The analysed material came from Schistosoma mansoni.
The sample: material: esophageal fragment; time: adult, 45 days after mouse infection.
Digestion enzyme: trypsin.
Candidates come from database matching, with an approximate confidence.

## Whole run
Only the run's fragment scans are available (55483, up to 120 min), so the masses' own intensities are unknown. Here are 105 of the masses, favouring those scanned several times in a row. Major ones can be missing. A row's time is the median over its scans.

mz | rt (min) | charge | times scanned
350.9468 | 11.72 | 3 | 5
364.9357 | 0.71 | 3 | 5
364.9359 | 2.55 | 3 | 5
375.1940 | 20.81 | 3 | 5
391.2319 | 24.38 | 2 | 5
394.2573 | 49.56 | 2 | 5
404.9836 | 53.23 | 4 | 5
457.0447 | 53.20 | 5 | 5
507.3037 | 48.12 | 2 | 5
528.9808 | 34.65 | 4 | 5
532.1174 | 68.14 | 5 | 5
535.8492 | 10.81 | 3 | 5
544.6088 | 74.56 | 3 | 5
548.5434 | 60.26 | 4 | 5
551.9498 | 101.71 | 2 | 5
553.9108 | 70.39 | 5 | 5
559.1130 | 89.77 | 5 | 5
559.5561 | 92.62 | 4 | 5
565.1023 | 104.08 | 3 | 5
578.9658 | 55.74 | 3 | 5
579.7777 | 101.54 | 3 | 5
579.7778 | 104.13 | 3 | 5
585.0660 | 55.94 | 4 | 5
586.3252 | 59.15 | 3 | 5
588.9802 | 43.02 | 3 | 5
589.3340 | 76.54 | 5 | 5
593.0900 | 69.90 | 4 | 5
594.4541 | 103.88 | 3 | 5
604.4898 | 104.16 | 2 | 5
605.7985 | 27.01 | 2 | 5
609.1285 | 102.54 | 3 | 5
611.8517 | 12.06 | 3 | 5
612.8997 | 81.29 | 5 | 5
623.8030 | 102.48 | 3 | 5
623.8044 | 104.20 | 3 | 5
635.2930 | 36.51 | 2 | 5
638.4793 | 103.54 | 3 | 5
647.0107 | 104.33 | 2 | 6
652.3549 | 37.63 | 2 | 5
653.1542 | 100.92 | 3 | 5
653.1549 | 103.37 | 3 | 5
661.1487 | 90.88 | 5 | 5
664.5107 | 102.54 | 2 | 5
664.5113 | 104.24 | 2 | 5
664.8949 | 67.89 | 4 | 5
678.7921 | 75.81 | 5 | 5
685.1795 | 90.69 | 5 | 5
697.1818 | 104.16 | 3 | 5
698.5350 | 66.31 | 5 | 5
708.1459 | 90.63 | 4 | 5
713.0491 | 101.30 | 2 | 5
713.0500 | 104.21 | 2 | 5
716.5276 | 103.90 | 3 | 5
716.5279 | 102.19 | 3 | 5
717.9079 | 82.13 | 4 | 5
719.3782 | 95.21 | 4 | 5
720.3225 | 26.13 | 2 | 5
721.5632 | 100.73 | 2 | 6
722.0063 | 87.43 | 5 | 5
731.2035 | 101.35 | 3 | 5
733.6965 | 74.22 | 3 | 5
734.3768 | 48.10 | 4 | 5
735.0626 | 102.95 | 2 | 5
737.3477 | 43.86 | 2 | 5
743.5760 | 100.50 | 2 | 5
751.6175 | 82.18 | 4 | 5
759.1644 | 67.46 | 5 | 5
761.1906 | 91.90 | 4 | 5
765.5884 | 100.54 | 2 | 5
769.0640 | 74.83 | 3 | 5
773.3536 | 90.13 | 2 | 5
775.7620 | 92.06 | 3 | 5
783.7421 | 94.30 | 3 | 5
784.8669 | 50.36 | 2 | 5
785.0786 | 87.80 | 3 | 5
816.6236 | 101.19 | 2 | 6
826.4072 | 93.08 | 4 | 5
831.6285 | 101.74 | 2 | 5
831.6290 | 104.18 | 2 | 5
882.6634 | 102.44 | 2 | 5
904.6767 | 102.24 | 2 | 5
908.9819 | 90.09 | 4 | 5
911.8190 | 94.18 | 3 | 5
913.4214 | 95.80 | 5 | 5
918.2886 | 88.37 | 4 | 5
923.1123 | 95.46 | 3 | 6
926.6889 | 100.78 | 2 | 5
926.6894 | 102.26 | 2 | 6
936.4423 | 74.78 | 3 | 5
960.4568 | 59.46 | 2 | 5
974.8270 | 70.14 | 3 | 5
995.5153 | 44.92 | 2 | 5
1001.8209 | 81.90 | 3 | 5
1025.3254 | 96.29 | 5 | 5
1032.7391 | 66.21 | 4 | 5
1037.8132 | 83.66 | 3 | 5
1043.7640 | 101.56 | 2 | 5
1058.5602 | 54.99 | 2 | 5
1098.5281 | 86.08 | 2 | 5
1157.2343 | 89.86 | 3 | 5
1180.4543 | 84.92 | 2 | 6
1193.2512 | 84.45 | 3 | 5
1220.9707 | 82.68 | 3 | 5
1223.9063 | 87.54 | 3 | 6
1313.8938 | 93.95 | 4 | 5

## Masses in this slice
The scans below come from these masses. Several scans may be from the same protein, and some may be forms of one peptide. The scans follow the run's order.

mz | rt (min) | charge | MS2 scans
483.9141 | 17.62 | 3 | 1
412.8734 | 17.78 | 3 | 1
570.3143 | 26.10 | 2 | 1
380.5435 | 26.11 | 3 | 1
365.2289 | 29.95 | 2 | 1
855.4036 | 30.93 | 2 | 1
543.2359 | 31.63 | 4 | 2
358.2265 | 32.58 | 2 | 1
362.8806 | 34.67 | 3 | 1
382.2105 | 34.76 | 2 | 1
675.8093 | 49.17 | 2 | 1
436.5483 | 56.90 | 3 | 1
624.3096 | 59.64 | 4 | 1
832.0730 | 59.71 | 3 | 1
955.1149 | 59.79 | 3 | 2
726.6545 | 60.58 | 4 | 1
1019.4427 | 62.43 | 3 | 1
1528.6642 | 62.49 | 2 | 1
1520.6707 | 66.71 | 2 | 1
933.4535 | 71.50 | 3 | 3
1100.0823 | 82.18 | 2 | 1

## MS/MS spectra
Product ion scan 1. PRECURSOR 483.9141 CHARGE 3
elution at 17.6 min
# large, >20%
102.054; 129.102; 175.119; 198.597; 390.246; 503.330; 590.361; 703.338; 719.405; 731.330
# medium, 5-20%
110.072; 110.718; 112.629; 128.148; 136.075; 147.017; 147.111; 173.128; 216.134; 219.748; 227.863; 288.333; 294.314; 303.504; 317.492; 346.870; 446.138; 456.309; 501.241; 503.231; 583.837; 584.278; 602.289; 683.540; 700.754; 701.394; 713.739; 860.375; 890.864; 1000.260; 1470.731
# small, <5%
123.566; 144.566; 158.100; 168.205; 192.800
Peptide call: GRGTETEESLSKR (very high, 99%)
Protein: guanylate kinase (A0A5K4F2K4)
Fragment ions: 175.12 is y1 +R, 390.25 is y3 +SK, 503.33 is y4 +L, 590.36 is y5 +S, 719.41 is y6 +E, 501.24 is b5, 602.29 is b6 +T, 731.33 is b7 +E, 860.38 is b8 +E, 701.39 is y6-H2O, 584.28 is b6-H2O, 703.34 is a7, 216.13 is int SK, 102.05 is imm E

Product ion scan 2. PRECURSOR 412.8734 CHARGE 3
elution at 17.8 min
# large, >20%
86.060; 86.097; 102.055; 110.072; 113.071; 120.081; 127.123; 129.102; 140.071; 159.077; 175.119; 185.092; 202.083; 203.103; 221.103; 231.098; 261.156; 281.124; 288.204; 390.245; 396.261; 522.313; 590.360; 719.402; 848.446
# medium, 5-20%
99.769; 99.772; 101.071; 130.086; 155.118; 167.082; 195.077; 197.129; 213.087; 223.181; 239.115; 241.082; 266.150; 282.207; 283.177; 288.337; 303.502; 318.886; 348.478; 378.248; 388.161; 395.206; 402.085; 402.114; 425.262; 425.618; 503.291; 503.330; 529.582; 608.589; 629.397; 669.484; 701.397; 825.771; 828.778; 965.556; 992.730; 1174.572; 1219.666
Against scan 1, this peptide measures about 213.12 Da lighter. Recurring here: scan 1's y1, y3, y4, y5 and y6.
Peptide call: GTETEESLSKR (very high, 99%)
Protein: guanylate kinase (A0A5K4F2K4)
Fragment ions: 175.12 is y1 +R, 390.25 is y3 +SK, 503.33 is y4 +L, 590.36 is y5 +S, 719.40 is y6 +E, 848.45 is y7 +E, 159.08 is b2 +GT, 701.40 is y6-H2O, 86.10 is imm L/I, 102.06 is imm E

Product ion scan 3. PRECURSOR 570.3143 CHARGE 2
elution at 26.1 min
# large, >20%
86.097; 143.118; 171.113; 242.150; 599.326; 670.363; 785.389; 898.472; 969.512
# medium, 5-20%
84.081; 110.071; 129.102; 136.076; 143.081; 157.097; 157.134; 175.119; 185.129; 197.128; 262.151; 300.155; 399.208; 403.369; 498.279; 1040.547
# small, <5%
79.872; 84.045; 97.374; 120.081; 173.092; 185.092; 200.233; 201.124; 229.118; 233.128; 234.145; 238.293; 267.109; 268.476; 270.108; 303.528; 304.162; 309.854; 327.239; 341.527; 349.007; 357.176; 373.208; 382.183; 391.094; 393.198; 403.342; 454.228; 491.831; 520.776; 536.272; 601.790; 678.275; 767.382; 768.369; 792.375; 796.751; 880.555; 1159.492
Peptide call: VAALDATVHSR (very high, 99%)
Protein: protein disulfide-isomerase (A0A3Q0KSZ2)
Fragment ions: 175.12 is y1 +R, 262.15 is y2 +S, 399.21 is y3 +H, 498.28 is y4 +V, 599.33 is y5 +T, 670.36 is y6 +A, 785.39 is y7 +D, 393.20 is y7²⁺, 898.47 is y8 +L, 969.51 is y9 +A, 1040.55 is y10 +A, 520.78 is y10²⁺, 171.11 is b2 +VA, 242.15 is b3 +A, 382.18 is y3-NH3, 767.38 is y7-H2O, 768.37 is y7-NH3, 143.12 is a2, 143.08 is int AA, 157.13 is int AL-CO, 173.09 is int AT, 185.13 is int AL, 201.12 is int TV, 229.12 is int LD, 300.16 is int ALD, 86.10 is imm L/I, 110.07 is imm H

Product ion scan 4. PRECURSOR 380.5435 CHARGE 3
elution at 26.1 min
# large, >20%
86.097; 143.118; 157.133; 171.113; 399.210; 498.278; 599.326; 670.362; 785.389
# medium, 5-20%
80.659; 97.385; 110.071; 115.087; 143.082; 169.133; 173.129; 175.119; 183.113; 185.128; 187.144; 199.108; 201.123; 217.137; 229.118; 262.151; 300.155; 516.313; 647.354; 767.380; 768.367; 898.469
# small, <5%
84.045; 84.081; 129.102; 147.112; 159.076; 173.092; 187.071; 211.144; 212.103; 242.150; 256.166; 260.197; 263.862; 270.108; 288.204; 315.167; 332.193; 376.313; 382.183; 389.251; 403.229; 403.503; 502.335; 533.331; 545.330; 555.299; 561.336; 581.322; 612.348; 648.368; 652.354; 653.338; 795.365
Same neutral mass as scan 3, in a different charge state and at about the same time. The peaks in common include scan 3's y1, y2, y3, y4, y5, y6, y7 and y8.
Peptide call: VAALDATVHSR (very high, 99%)
Protein: protein disulfide-isomerase (A0A3Q0KSZ2)
Fragment ions: 175.12 is y1 +R, 262.15 is y2 +S, 399.21 is y3 +H, 498.28 is y4 +V, 599.33 is y5 +T, 670.36 is y6 +A, 785.39 is y7 +D, 898.47 is y8 +L, 171.11 is b2 +VA, 242.15 is b3 +A, 382.18 is y3-NH3, 652.35 is y6-H2O, 653.34 is y6-NH3, 767.38 is y7-H2O, 768.37 is y7-NH3, 143.12 is a2, 115.09 is int AA-CO, 143.08 is int AA, 157.13 is int AL-CO, 159.08 is int DA-CO, 173.09 is int AT, 173.13 is int TV-CO, 183.11 is int TV-H2O, 185.13 is int AL, 187.07 is int DA, 201.12 is int TV, 229.12 is int LD, 256.17 is int AAL, 300.16 is int ALD, 86.10 is imm L/I, 110.07 is imm H
Probably co-isolated: IMIANAK [z=2] - 147.11 is y1, 332.19 is y3, 403.23 is y4, 516.31 is y5, 647.35 is y6

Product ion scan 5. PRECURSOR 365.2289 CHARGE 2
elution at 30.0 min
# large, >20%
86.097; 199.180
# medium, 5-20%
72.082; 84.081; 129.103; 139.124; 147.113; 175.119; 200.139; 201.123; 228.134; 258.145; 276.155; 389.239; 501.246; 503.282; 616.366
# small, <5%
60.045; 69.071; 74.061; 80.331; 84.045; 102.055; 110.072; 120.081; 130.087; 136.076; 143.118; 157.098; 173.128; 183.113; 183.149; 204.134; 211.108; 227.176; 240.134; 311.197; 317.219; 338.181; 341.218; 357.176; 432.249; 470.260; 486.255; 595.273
Peptide call: LGGIIEK (moderate, 80%); anything else (very low, 20%)
Protein: Putative 4.1 G protein (A0A3Q0KKT7), if the peptide is right
Fragment ions: 147.11 is y1 +K, 276.16 is y2 +E, 389.24 is y3 +I, 616.37 is y6 +GGI, 228.13 is b3 +LGG, 341.22 is b4 +I, 129.10 is y1-H2O, 130.09 is y1-NH3, 258.15 is y2-H2O, 143.12 is a2, 200.14 is a3, 199.18 is int II-CO, 227.18 is int II, 84.05 is imm E-H2O, 84.08 is imm K-NH3, 86.10 is imm L/I, 102.06 is imm E

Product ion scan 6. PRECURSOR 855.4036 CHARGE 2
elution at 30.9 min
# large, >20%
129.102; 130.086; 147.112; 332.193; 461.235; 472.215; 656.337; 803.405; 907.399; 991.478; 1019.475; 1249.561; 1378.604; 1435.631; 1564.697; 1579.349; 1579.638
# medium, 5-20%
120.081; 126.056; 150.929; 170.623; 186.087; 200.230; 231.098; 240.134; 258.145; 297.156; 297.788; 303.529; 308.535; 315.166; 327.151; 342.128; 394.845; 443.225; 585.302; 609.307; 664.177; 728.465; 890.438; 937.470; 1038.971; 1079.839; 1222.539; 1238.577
Peptide call: AREDIAFSETEEGQK (very high, 99%)
Protein: guanylate kinase (A0A5K4F2K4)
Fragment ions: 147.11 is y1 +K, 332.19 is y3 +GQ, 461.24 is y4 +E, 907.40 is y8, 1238.58 is y11 +IAF, 472.22 is b4, 585.30 is b5 +I, 656.34 is b6 +A, 803.41 is b7 +F, 890.44 is b8 +S, 1019.48 is b9 +E, 1249.56 is b11 +TE, 1378.60 is b12 +E, 1435.63 is b13 +G, 129.10 is y1-H2O, 130.09 is y1-NH3, 258.15 is y2-NH3, 315.17 is y3-NH3, 443.23 is y4-H2O, 991.48 is a9, 186.09 is int GQ, 231.10 is int ET, 120.08 is imm F

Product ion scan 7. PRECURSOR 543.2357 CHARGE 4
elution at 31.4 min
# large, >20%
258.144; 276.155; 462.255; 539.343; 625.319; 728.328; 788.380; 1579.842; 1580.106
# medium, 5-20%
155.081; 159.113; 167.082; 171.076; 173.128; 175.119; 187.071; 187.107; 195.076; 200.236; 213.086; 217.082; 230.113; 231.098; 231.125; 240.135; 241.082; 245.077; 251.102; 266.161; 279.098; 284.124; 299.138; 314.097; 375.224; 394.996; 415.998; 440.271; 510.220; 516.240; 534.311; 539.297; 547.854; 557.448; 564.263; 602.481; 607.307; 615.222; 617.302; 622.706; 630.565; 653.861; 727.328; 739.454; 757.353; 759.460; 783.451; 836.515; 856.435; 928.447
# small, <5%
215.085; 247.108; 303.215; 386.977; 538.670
Peptide call: none found

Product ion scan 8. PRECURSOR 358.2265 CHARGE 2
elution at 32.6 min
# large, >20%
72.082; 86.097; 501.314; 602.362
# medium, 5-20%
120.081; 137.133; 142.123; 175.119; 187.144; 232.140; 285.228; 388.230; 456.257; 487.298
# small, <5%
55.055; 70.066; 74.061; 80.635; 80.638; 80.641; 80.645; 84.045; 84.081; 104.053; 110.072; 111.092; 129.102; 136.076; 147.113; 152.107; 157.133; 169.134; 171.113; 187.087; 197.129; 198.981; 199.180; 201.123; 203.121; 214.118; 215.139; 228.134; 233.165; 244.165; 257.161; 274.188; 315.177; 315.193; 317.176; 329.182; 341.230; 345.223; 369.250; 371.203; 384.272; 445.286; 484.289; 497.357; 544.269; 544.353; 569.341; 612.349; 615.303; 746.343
Peptide call: IGSALVR (low, 50%); SLGAIVR (very low, 10%); anything else (low, 40%)
Protein: C2H2-type domain-containing protein (A0A3Q0KMX0), if the peptide is right
Fragment ions for the leading candidate: 175.12 is y1 +R, 274.19 is y2 +V, 602.36 is y6, 171.11 is b2 +IG, 329.18 is b4 +SA, 257.16 is y2-NH3, 72.08 is imm V, 86.10 is imm L/I
Probably co-isolated: VGGIMATMHR [z=3] - 214.12 is b3, 544.27 is y4, 615.30 is y5, 746.34 is y6

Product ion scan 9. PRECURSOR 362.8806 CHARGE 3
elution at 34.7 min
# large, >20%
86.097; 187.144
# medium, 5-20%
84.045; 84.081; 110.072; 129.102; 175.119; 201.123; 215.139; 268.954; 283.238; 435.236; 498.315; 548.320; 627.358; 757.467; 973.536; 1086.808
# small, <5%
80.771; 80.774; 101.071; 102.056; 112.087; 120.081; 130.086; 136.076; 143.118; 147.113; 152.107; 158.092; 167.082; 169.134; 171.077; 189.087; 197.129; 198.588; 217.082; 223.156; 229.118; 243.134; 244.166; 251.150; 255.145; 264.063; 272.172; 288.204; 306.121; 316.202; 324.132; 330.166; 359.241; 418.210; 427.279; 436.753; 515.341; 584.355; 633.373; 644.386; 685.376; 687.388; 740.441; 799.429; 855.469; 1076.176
Peptide call: LTAEVERLR (low, 45%); anything else (low, 55%)
Protein: Centrosomal protein of 72 kD (Cep72 protein),putative (A0A3Q0KL06), if the peptide is right
Fragment ions: 175.12 is y1 +R, 288.20 is y2 +L, 436.75 is y7²⁺, 973.54 is y8 +T, 215.14 is b2 +LT, 799.43 is b7, 158.09 is y1-NH3, 427.28 is y3-NH3, 855.47 is y7-NH3, 197.13 is b2-H2O, 187.14 is a2, 201.12 is int EV-CO, 229.12 is int EV, 84.05 is imm E-H2O, 86.10 is imm L/I, 102.06 is imm E, 112.09 is imm R-NH3

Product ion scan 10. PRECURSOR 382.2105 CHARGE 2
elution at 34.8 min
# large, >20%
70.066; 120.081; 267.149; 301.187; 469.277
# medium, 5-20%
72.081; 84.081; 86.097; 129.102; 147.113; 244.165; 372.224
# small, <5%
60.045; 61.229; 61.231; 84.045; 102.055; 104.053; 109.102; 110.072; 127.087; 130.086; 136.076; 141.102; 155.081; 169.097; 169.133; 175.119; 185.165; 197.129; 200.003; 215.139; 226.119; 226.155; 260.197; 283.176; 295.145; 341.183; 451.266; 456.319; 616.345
Peptide call: FFPAGPK (very high, 99%)
Protein: protein disulfide-isomerase (A0A3Q0KSZ2)
Fragment ions: 147.11 is y1 +K, 244.17 is y2 +P, 301.19 is y3 +G, 372.22 is y4 +A, 469.28 is y5 +P, 616.35 is y6 +F, 295.15 is b2 +FF, 129.10 is y1-H2O, 130.09 is y1-NH3, 226.16 is y2-H2O, 283.18 is y3-H2O, 267.15 is a2, 127.09 is int GP-CO, 141.10 is int PA-CO, 155.08 is int GP, 169.10 is int PA, 226.12 is int PAG, 70.07 is imm P, 84.08 is imm K-NH3, 120.08 is imm F

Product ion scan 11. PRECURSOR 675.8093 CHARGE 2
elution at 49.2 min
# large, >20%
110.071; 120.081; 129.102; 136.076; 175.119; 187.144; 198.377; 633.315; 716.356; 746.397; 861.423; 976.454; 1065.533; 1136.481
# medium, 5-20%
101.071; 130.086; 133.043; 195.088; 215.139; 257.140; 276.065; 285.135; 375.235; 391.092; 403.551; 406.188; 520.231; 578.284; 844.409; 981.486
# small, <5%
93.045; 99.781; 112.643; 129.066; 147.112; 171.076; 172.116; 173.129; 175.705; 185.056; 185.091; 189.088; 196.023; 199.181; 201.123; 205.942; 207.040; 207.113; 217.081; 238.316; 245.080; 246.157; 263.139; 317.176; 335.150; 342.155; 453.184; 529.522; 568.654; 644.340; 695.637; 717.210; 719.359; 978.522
Peptide call: TIC[+57.0215]DDLLNAC[+57.0215]R (very high, 99%)
Protein: NAD(P) transhydrogenase, mitochondrial (G4VN23)
Fragment ions: 175.12 is y1 +R, 335.15 is y2 +C[+57.0215], 406.19 is y3 +A, 520.23 is y4 +N, 633.32 is y5 +L, 746.40 is y6 +L, 861.42 is y7 +D, 976.45 is y8 +D, 1136.48 is y9 +C[+57.0215], 215.14 is b2 +TI, 187.14 is a2, 391.09 is int C[+57.0215]DD, 133.04 is imm C(cam)

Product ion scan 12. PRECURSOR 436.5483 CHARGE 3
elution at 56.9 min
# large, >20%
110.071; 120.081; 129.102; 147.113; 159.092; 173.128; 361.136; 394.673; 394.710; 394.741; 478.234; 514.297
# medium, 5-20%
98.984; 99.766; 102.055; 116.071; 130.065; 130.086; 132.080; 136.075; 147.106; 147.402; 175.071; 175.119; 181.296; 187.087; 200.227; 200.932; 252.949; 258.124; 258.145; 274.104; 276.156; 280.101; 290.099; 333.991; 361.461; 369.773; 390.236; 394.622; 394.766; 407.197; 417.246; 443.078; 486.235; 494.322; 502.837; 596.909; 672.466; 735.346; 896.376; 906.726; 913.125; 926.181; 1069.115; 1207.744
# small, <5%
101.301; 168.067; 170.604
Peptide call: SSDAIVAWAMEK (very high, 99%)
Protein: protein disulfide-isomerase (A0A3Q0KSZ2)
Fragment ions: 147.11 is y1 +K, 276.16 is y2 +E, 407.20 is y3 +M, 478.23 is y4 +A, 735.35 is y6 +AW, 175.07 is b2 +SS, 290.10 is b3 +D, 361.14 is b4 +A, 129.10 is y1-H2O, 130.09 is y1-NH3, 258.15 is y2-H2O, 274.10 is int SDA, 102.06 is imm E, 159.09 is imm W

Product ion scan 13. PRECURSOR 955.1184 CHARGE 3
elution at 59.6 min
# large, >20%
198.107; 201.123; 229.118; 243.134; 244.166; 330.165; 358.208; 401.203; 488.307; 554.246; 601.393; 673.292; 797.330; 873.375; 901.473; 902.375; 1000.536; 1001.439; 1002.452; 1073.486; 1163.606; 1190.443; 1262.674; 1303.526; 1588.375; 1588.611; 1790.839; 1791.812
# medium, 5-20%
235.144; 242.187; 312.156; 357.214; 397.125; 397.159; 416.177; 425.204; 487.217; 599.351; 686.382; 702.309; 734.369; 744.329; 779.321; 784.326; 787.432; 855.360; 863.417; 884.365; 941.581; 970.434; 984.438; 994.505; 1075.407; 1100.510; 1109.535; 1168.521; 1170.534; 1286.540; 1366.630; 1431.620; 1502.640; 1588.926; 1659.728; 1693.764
Peptide call: TVEAWDGKDAPPTEEQDYDDLKVEL (high, 90%)
Protein: protein disulfide-isomerase (A0A3Q0KSZ2)
Fragment ions: 488.31 is y4, 601.39 is y5 +L, 994.51 is y8 +YDD, 1109.54 is y9 +D, 1366.63 is y11 +EQ, 1693.76 is y14 +PTE, 1790.84 is y15 +P, 201.12 is b2 +TV, 330.17 is b3 +E, 401.20 is b4 +A, 702.31 is b6 +WD, 1002.45 is b9 +GKD, 1073.49 is b10 +A, 1170.53 is b11 +P, 243.13 is y2-H2O, 312.16 is b3-H2O, 984.44 is b9-H2O, 357.21 is int DLK, 416.18 is int DGKD, 425.20 is int PPTE, 554.25 is int PPTEE

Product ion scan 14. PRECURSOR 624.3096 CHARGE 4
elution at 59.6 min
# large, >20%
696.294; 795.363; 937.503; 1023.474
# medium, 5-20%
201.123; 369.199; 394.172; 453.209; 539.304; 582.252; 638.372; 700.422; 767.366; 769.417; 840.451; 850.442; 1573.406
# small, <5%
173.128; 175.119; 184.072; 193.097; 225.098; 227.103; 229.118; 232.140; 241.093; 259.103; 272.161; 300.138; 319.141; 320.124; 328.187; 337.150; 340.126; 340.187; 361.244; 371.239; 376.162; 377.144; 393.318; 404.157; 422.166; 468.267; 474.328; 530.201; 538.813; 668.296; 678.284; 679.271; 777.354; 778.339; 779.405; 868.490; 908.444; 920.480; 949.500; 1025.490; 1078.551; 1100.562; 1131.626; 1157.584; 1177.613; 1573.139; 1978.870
Peptide call: HSDLENVLDIGGSGYPAMVAVHGR (very high, 99%)
Protein: protein disulfide-isomerase (A0A3Q0KSZ2)
Fragment ions: 175.12 is y1 +R, 232.14 is y2 +G, 369.20 is y3 +H, 468.27 is y4 +V, 539.30 is y5 +A, 638.37 is y6 +V, 769.42 is y7 +M, 840.45 is y8 +A, 937.50 is y9 +P, 1100.56 is y10 +Y, 1157.58 is y11 +G, 225.10 is b2 +HS, 340.13 is b3 +D, 453.21 is b4 +L, 582.25 is b5 +E, 696.29 is b6 +N, 795.36 is b7 +V, 908.44 is b8 +L, 1023.47 is b9 +D, 920.48 is y9-NH3, 678.28 is b6-H2O, 679.27 is b6-NH3, 777.35 is b7-H2O, 778.34 is b7-NH3, 668.30 is a6, 767.37 is a7, 201.12 is int DL-CO, 229.12 is int DL, 259.10 is int GGSG, 300.14 is int PAM, 328.19 is int VLD

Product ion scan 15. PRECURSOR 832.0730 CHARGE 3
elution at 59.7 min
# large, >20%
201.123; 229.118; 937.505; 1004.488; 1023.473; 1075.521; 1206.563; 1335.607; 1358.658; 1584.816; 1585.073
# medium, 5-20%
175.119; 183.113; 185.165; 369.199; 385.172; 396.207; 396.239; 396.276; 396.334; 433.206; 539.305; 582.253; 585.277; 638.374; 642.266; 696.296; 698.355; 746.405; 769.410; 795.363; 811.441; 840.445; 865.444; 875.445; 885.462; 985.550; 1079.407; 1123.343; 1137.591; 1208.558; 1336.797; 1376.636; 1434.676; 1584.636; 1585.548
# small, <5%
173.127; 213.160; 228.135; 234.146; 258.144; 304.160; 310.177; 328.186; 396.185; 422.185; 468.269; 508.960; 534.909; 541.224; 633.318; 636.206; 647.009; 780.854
Same neutral mass as scan 14, in a different charge state and at about the same time. Shared peaks include scan 14's y1, y3, y4, y5, y6, y7, y8 and y9.
Peptide call: HSDLENVLDIGGSGYPAMVAVHGR (very high, 99%)
Protein: protein disulfide-isomerase (A0A3Q0KSZ2)
Fragment ions: 175.12 is y1 +R, 369.20 is y3 +HG, 468.27 is y4 +V, 539.31 is y5 +A, 638.37 is y6 +V, 769.41 is y7 +M, 840.45 is y8 +A, 937.51 is y9 +P, 1358.66 is y14, 582.25 is b5, 696.30 is b6 +N, 795.36 is b7 +V, 1023.47 is b9 +LD, 1376.64 is b14-H2O, 228.14 is int IGG, 328.19 is int VLD

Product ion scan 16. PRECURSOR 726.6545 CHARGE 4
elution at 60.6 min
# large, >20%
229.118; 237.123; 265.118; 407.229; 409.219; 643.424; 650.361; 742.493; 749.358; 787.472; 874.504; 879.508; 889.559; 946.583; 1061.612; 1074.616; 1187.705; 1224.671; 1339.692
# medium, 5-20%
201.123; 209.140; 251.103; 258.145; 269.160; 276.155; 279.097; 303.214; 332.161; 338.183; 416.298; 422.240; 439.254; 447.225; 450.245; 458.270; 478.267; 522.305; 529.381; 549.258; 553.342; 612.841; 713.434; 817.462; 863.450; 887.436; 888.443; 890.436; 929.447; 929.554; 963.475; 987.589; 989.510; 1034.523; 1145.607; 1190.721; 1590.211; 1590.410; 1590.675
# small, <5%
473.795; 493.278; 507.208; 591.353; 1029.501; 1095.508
Peptide call: SIHAIQPPLNAQYVLIRPSSISELEK (high, 90%)
Protein: guanylate kinase (A0A5K4F2K4)
Fragment ions: 276.16 is y2 +EK, 989.51 is y9, 1145.61 is y10 +R, 817.46 is y14²⁺, 201.12 is b2 +SI, 338.18 is b3 +H, 409.22 is b4 +A, 522.31 is b5 +I, 650.36 is b6 +Q, 258.15 is y2-H2O

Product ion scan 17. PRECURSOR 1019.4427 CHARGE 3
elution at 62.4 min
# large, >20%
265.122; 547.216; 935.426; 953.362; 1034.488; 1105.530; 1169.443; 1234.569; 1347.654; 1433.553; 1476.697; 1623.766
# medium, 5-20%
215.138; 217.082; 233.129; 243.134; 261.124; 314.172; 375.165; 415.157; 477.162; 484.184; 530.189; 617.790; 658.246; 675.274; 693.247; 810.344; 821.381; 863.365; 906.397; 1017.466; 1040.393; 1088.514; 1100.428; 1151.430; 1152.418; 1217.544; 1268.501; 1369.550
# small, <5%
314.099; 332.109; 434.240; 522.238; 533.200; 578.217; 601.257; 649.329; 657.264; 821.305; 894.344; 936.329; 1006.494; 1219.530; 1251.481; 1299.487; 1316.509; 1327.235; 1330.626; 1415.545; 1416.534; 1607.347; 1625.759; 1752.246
Peptide call: KASFSQGDNVAELEFPYNGDQYDSEVM[+15.9949] (moderate, 80%); KASFSQGDNVAELEFP[+15.9949]YNGDQYDSEVM (very low, 10%)
Protein: Uncharacterized protein (G4VJC1)
Fragment ions for the leading candidate: 265.12 is y2 +VM[+15.9949], 1433.55 is y12, 434.24 is b4, 649.33 is b6 +SQ, 821.38 is b8 +GD, 935.43 is b9 +N, 1034.49 is b10 +V, 1105.53 is b11 +A, 1234.57 is b12 +E, 617.79 is b12²⁺, 1347.65 is b13 +L, 1476.70 is b14 +E, 1623.77 is b15 +F, 578.22 is y5-H2O, 1369.55 is y12-CH4SO, 1415.55 is y12-H2O, 1416.53 is y12-NH3, 1017.47 is b10-NH3, 1217.54 is b12-NH3, 1330.63 is b13-NH3, 1006.49 is a10, 215.14 is int EL-CO, 217.08 is int SE, 233.13 is int PY-CO, 243.13 is int EL, 261.12 is int PY, 314.10 is int DSE-H2O, 314.17 is int AEL, 332.11 is int DSE, 375.17 is int PYN, 415.16 is int QGDN, 522.24 is int FPYN, 547.22 is int PYNGD, 675.27 is int PYNGDQ

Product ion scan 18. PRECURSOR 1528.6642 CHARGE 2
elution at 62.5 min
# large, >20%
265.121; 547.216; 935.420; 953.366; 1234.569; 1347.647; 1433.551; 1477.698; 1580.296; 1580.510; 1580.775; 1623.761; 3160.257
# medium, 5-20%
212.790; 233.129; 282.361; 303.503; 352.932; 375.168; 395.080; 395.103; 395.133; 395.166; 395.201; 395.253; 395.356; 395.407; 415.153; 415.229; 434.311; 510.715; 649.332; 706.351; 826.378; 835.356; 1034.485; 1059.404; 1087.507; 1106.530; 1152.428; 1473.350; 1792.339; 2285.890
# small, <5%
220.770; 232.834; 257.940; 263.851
Peptide call: KASFSQGDNVAELEFPYNGDQYDSEVM[+15.9949] (high, 90%)
Protein: Uncharacterized protein (G4VJC1)
Fragment ions: 265.12 is y2 +VM[+15.9949], 1433.55 is y12, 649.33 is b6, 706.35 is b7 +G, 935.42 is b9 +DN, 1034.49 is b10 +V, 1234.57 is b12 +AE, 1347.65 is b13 +L, 1623.76 is b15 +EF, 1087.51 is b11-H2O, 375.17 is int PYN, 547.22 is int PYNGD

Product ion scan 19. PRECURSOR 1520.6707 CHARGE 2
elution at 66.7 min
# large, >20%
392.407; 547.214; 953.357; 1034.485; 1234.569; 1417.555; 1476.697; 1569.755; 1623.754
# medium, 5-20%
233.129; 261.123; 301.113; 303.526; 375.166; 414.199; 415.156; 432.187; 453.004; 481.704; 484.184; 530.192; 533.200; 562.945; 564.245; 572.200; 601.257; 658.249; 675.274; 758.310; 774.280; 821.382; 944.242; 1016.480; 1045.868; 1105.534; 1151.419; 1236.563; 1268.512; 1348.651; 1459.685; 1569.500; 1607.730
Compared with scan 18, the neutral mass is about 15.99 Da lighter. The peaks in common include scan 18's b10, b12 and b15. Shifted by that mass: that scan's y12 to 1417.56.
Peptide call: KASFSQGDNVAELEFPYNGDQYDSEVM (low, 60%); anything else (low, 40%)
Protein: Uncharacterized protein (G4VJC1), if the peptide is right
Fragment ions: 1417.56 is y12, 821.38 is b8, 1034.49 is b10 +NV, 1105.53 is b11 +A, 1234.57 is b12 +E, 1476.70 is b14 +LE, 1623.75 is b15 +F, 1016.48 is b10-H2O, 1459.69 is b14-NH3, 301.11 is int QGD, 375.17 is int PYN, 414.20 is int NVAE, 415.16 is int QGDN, 432.19 is int PYNG, 547.21 is int PYNGD, 675.27 is int PYNGDQ

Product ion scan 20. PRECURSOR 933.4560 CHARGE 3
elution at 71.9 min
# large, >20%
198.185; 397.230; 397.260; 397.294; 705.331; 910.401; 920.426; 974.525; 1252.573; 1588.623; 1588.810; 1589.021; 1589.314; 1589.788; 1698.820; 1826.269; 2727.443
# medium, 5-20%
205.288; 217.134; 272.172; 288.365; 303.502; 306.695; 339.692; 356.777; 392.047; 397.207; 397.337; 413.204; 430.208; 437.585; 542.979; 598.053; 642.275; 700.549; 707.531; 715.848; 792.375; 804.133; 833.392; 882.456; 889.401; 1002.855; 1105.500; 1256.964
Peptide call: unknown

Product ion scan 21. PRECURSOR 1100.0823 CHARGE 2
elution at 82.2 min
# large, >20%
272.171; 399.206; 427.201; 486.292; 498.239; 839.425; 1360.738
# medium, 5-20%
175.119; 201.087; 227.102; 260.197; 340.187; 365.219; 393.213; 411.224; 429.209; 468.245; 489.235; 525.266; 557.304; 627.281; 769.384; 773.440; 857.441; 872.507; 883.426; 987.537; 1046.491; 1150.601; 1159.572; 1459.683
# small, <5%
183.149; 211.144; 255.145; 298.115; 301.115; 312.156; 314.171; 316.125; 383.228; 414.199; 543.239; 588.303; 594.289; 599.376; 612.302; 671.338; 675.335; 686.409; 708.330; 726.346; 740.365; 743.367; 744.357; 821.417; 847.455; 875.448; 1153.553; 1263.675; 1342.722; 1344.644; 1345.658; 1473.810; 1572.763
Peptide call: [-17.0265]-QLSVGGSNLPLYDVSSLPEIK (very high, 99%)
Protein: protein disulfide-isomerase (A0A3Q0KSZ2)
Fragment ions: 260.20 is y2 +IK, 486.29 is y4 +PE, 599.38 is y5 +L, 686.41 is y6 +S, 773.44 is y7 +S, 872.51 is y8 +V, 987.54 is y9 +D, 1150.60 is y10 +Y, 1263.68 is y11 +L, 1360.74 is y12 +P, 1473.81 is y13 +L, 312.16 is b3 +[-17.0265]-QLS, 411.22 is b4 +V, 468.25 is b5 +G, 525.27 is b6 +G, 612.30 is b7 +S, 726.35 is b8 +N, 839.43 is b9 +L, 1342.72 is y12-H2O, 393.21 is b4-H2O, 594.29 is b7-H2O, 708.33 is b8-H2O, 821.42 is b9-H2O, 383.23 is a4, 316.13 is int GGSN, 340.19 is int LPE, 489.24 is int PLYD, 588.30 is int PLYDV, 675.34 is int PLYDVS

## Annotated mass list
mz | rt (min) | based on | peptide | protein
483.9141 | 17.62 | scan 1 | GRGTETEESLSKR | guanylate kinase (A0A5K4F2K4)
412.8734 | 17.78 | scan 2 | GTETEESLSKR | guanylate kinase (A0A5K4F2K4)
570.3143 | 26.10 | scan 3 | VAALDATVHSR | protein disulfide-isomerase (A0A3Q0KSZ2)
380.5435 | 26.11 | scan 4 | VAALDATVHSR | protein disulfide-isomerase (A0A3Q0KSZ2)
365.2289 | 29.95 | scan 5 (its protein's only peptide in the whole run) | LGGIIEK (uncertain) | Putative 4.1 G protein (A0A3Q0KKT7), if the peptide is right (rests on one peptide)
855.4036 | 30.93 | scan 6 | AREDIAFSETEEGQK | guanylate kinase (A0A5K4F2K4)
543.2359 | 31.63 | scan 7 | unassigned | -
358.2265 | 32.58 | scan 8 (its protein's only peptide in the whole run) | IGSALVR (uncertain) | C2H2-type domain-containing protein (A0A3Q0KMX0), if the peptide is right (rests on one peptide)
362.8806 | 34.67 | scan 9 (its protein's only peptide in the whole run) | LTAEVERLR (only a guess) | Centrosomal protein of 72 kD (Cep72 protein),putative (A0A3Q0KL06), if the peptide is right (rests on one peptide)
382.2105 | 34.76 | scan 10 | FFPAGPK | protein disulfide-isomerase (A0A3Q0KSZ2)
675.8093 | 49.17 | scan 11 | TIC[+57.0215]DDLLNAC[+57.0215]R | NAD(P) transhydrogenase, mitochondrial (G4VN23)
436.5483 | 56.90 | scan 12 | SSDAIVAWAMEK | protein disulfide-isomerase (A0A3Q0KSZ2)
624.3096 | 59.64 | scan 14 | HSDLENVLDIGGSGYPAMVAVHGR | protein disulfide-isomerase (A0A3Q0KSZ2)
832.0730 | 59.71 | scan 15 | HSDLENVLDIGGSGYPAMVAVHGR | protein disulfide-isomerase (A0A3Q0KSZ2)
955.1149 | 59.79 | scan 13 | TVEAWDGKDAPPTEEQDYDDLKVEL | protein disulfide-isomerase (A0A3Q0KSZ2)
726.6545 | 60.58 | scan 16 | SIHAIQPPLNAQYVLIRPSSISELEK | guanylate kinase (A0A5K4F2K4)
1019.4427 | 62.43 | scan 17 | KASFSQGDNVAELEFPYNGDQYDSEVM[+15.9949] (site uncertain) | Uncharacterized protein (G4VJC1)
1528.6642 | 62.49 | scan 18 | KASFSQGDNVAELEFPYNGDQYDSEVM[+15.9949] | Uncharacterized protein (G4VJC1)
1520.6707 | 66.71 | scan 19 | KASFSQGDNVAELEFPYNGDQYDSEVM (uncertain) | Uncharacterized protein (G4VJC1), if the peptide is right
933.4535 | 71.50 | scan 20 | unassigned | -
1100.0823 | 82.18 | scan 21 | [-17.0265]-QLSVGGSNLPLYDVSSLPEIK | protein disulfide-isomerase (A0A3Q0KSZ2)

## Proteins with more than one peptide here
- Scans 1, 2, 6 and 16: 4 peptides of guanylate kinase (A0A5K4F2K4). These scans cover residues 109-134, 138-150 and 154-168 of its 201 residues.
- Scans 3, 4, 10, 12, 13, 14, 15 and 21: 6 peptides of protein disulfide-isomerase (A0A3Q0KSZ2). These scans cover residues 199-209, 224-230, 242-253, 327-350 and 372-417 of its 417 residues.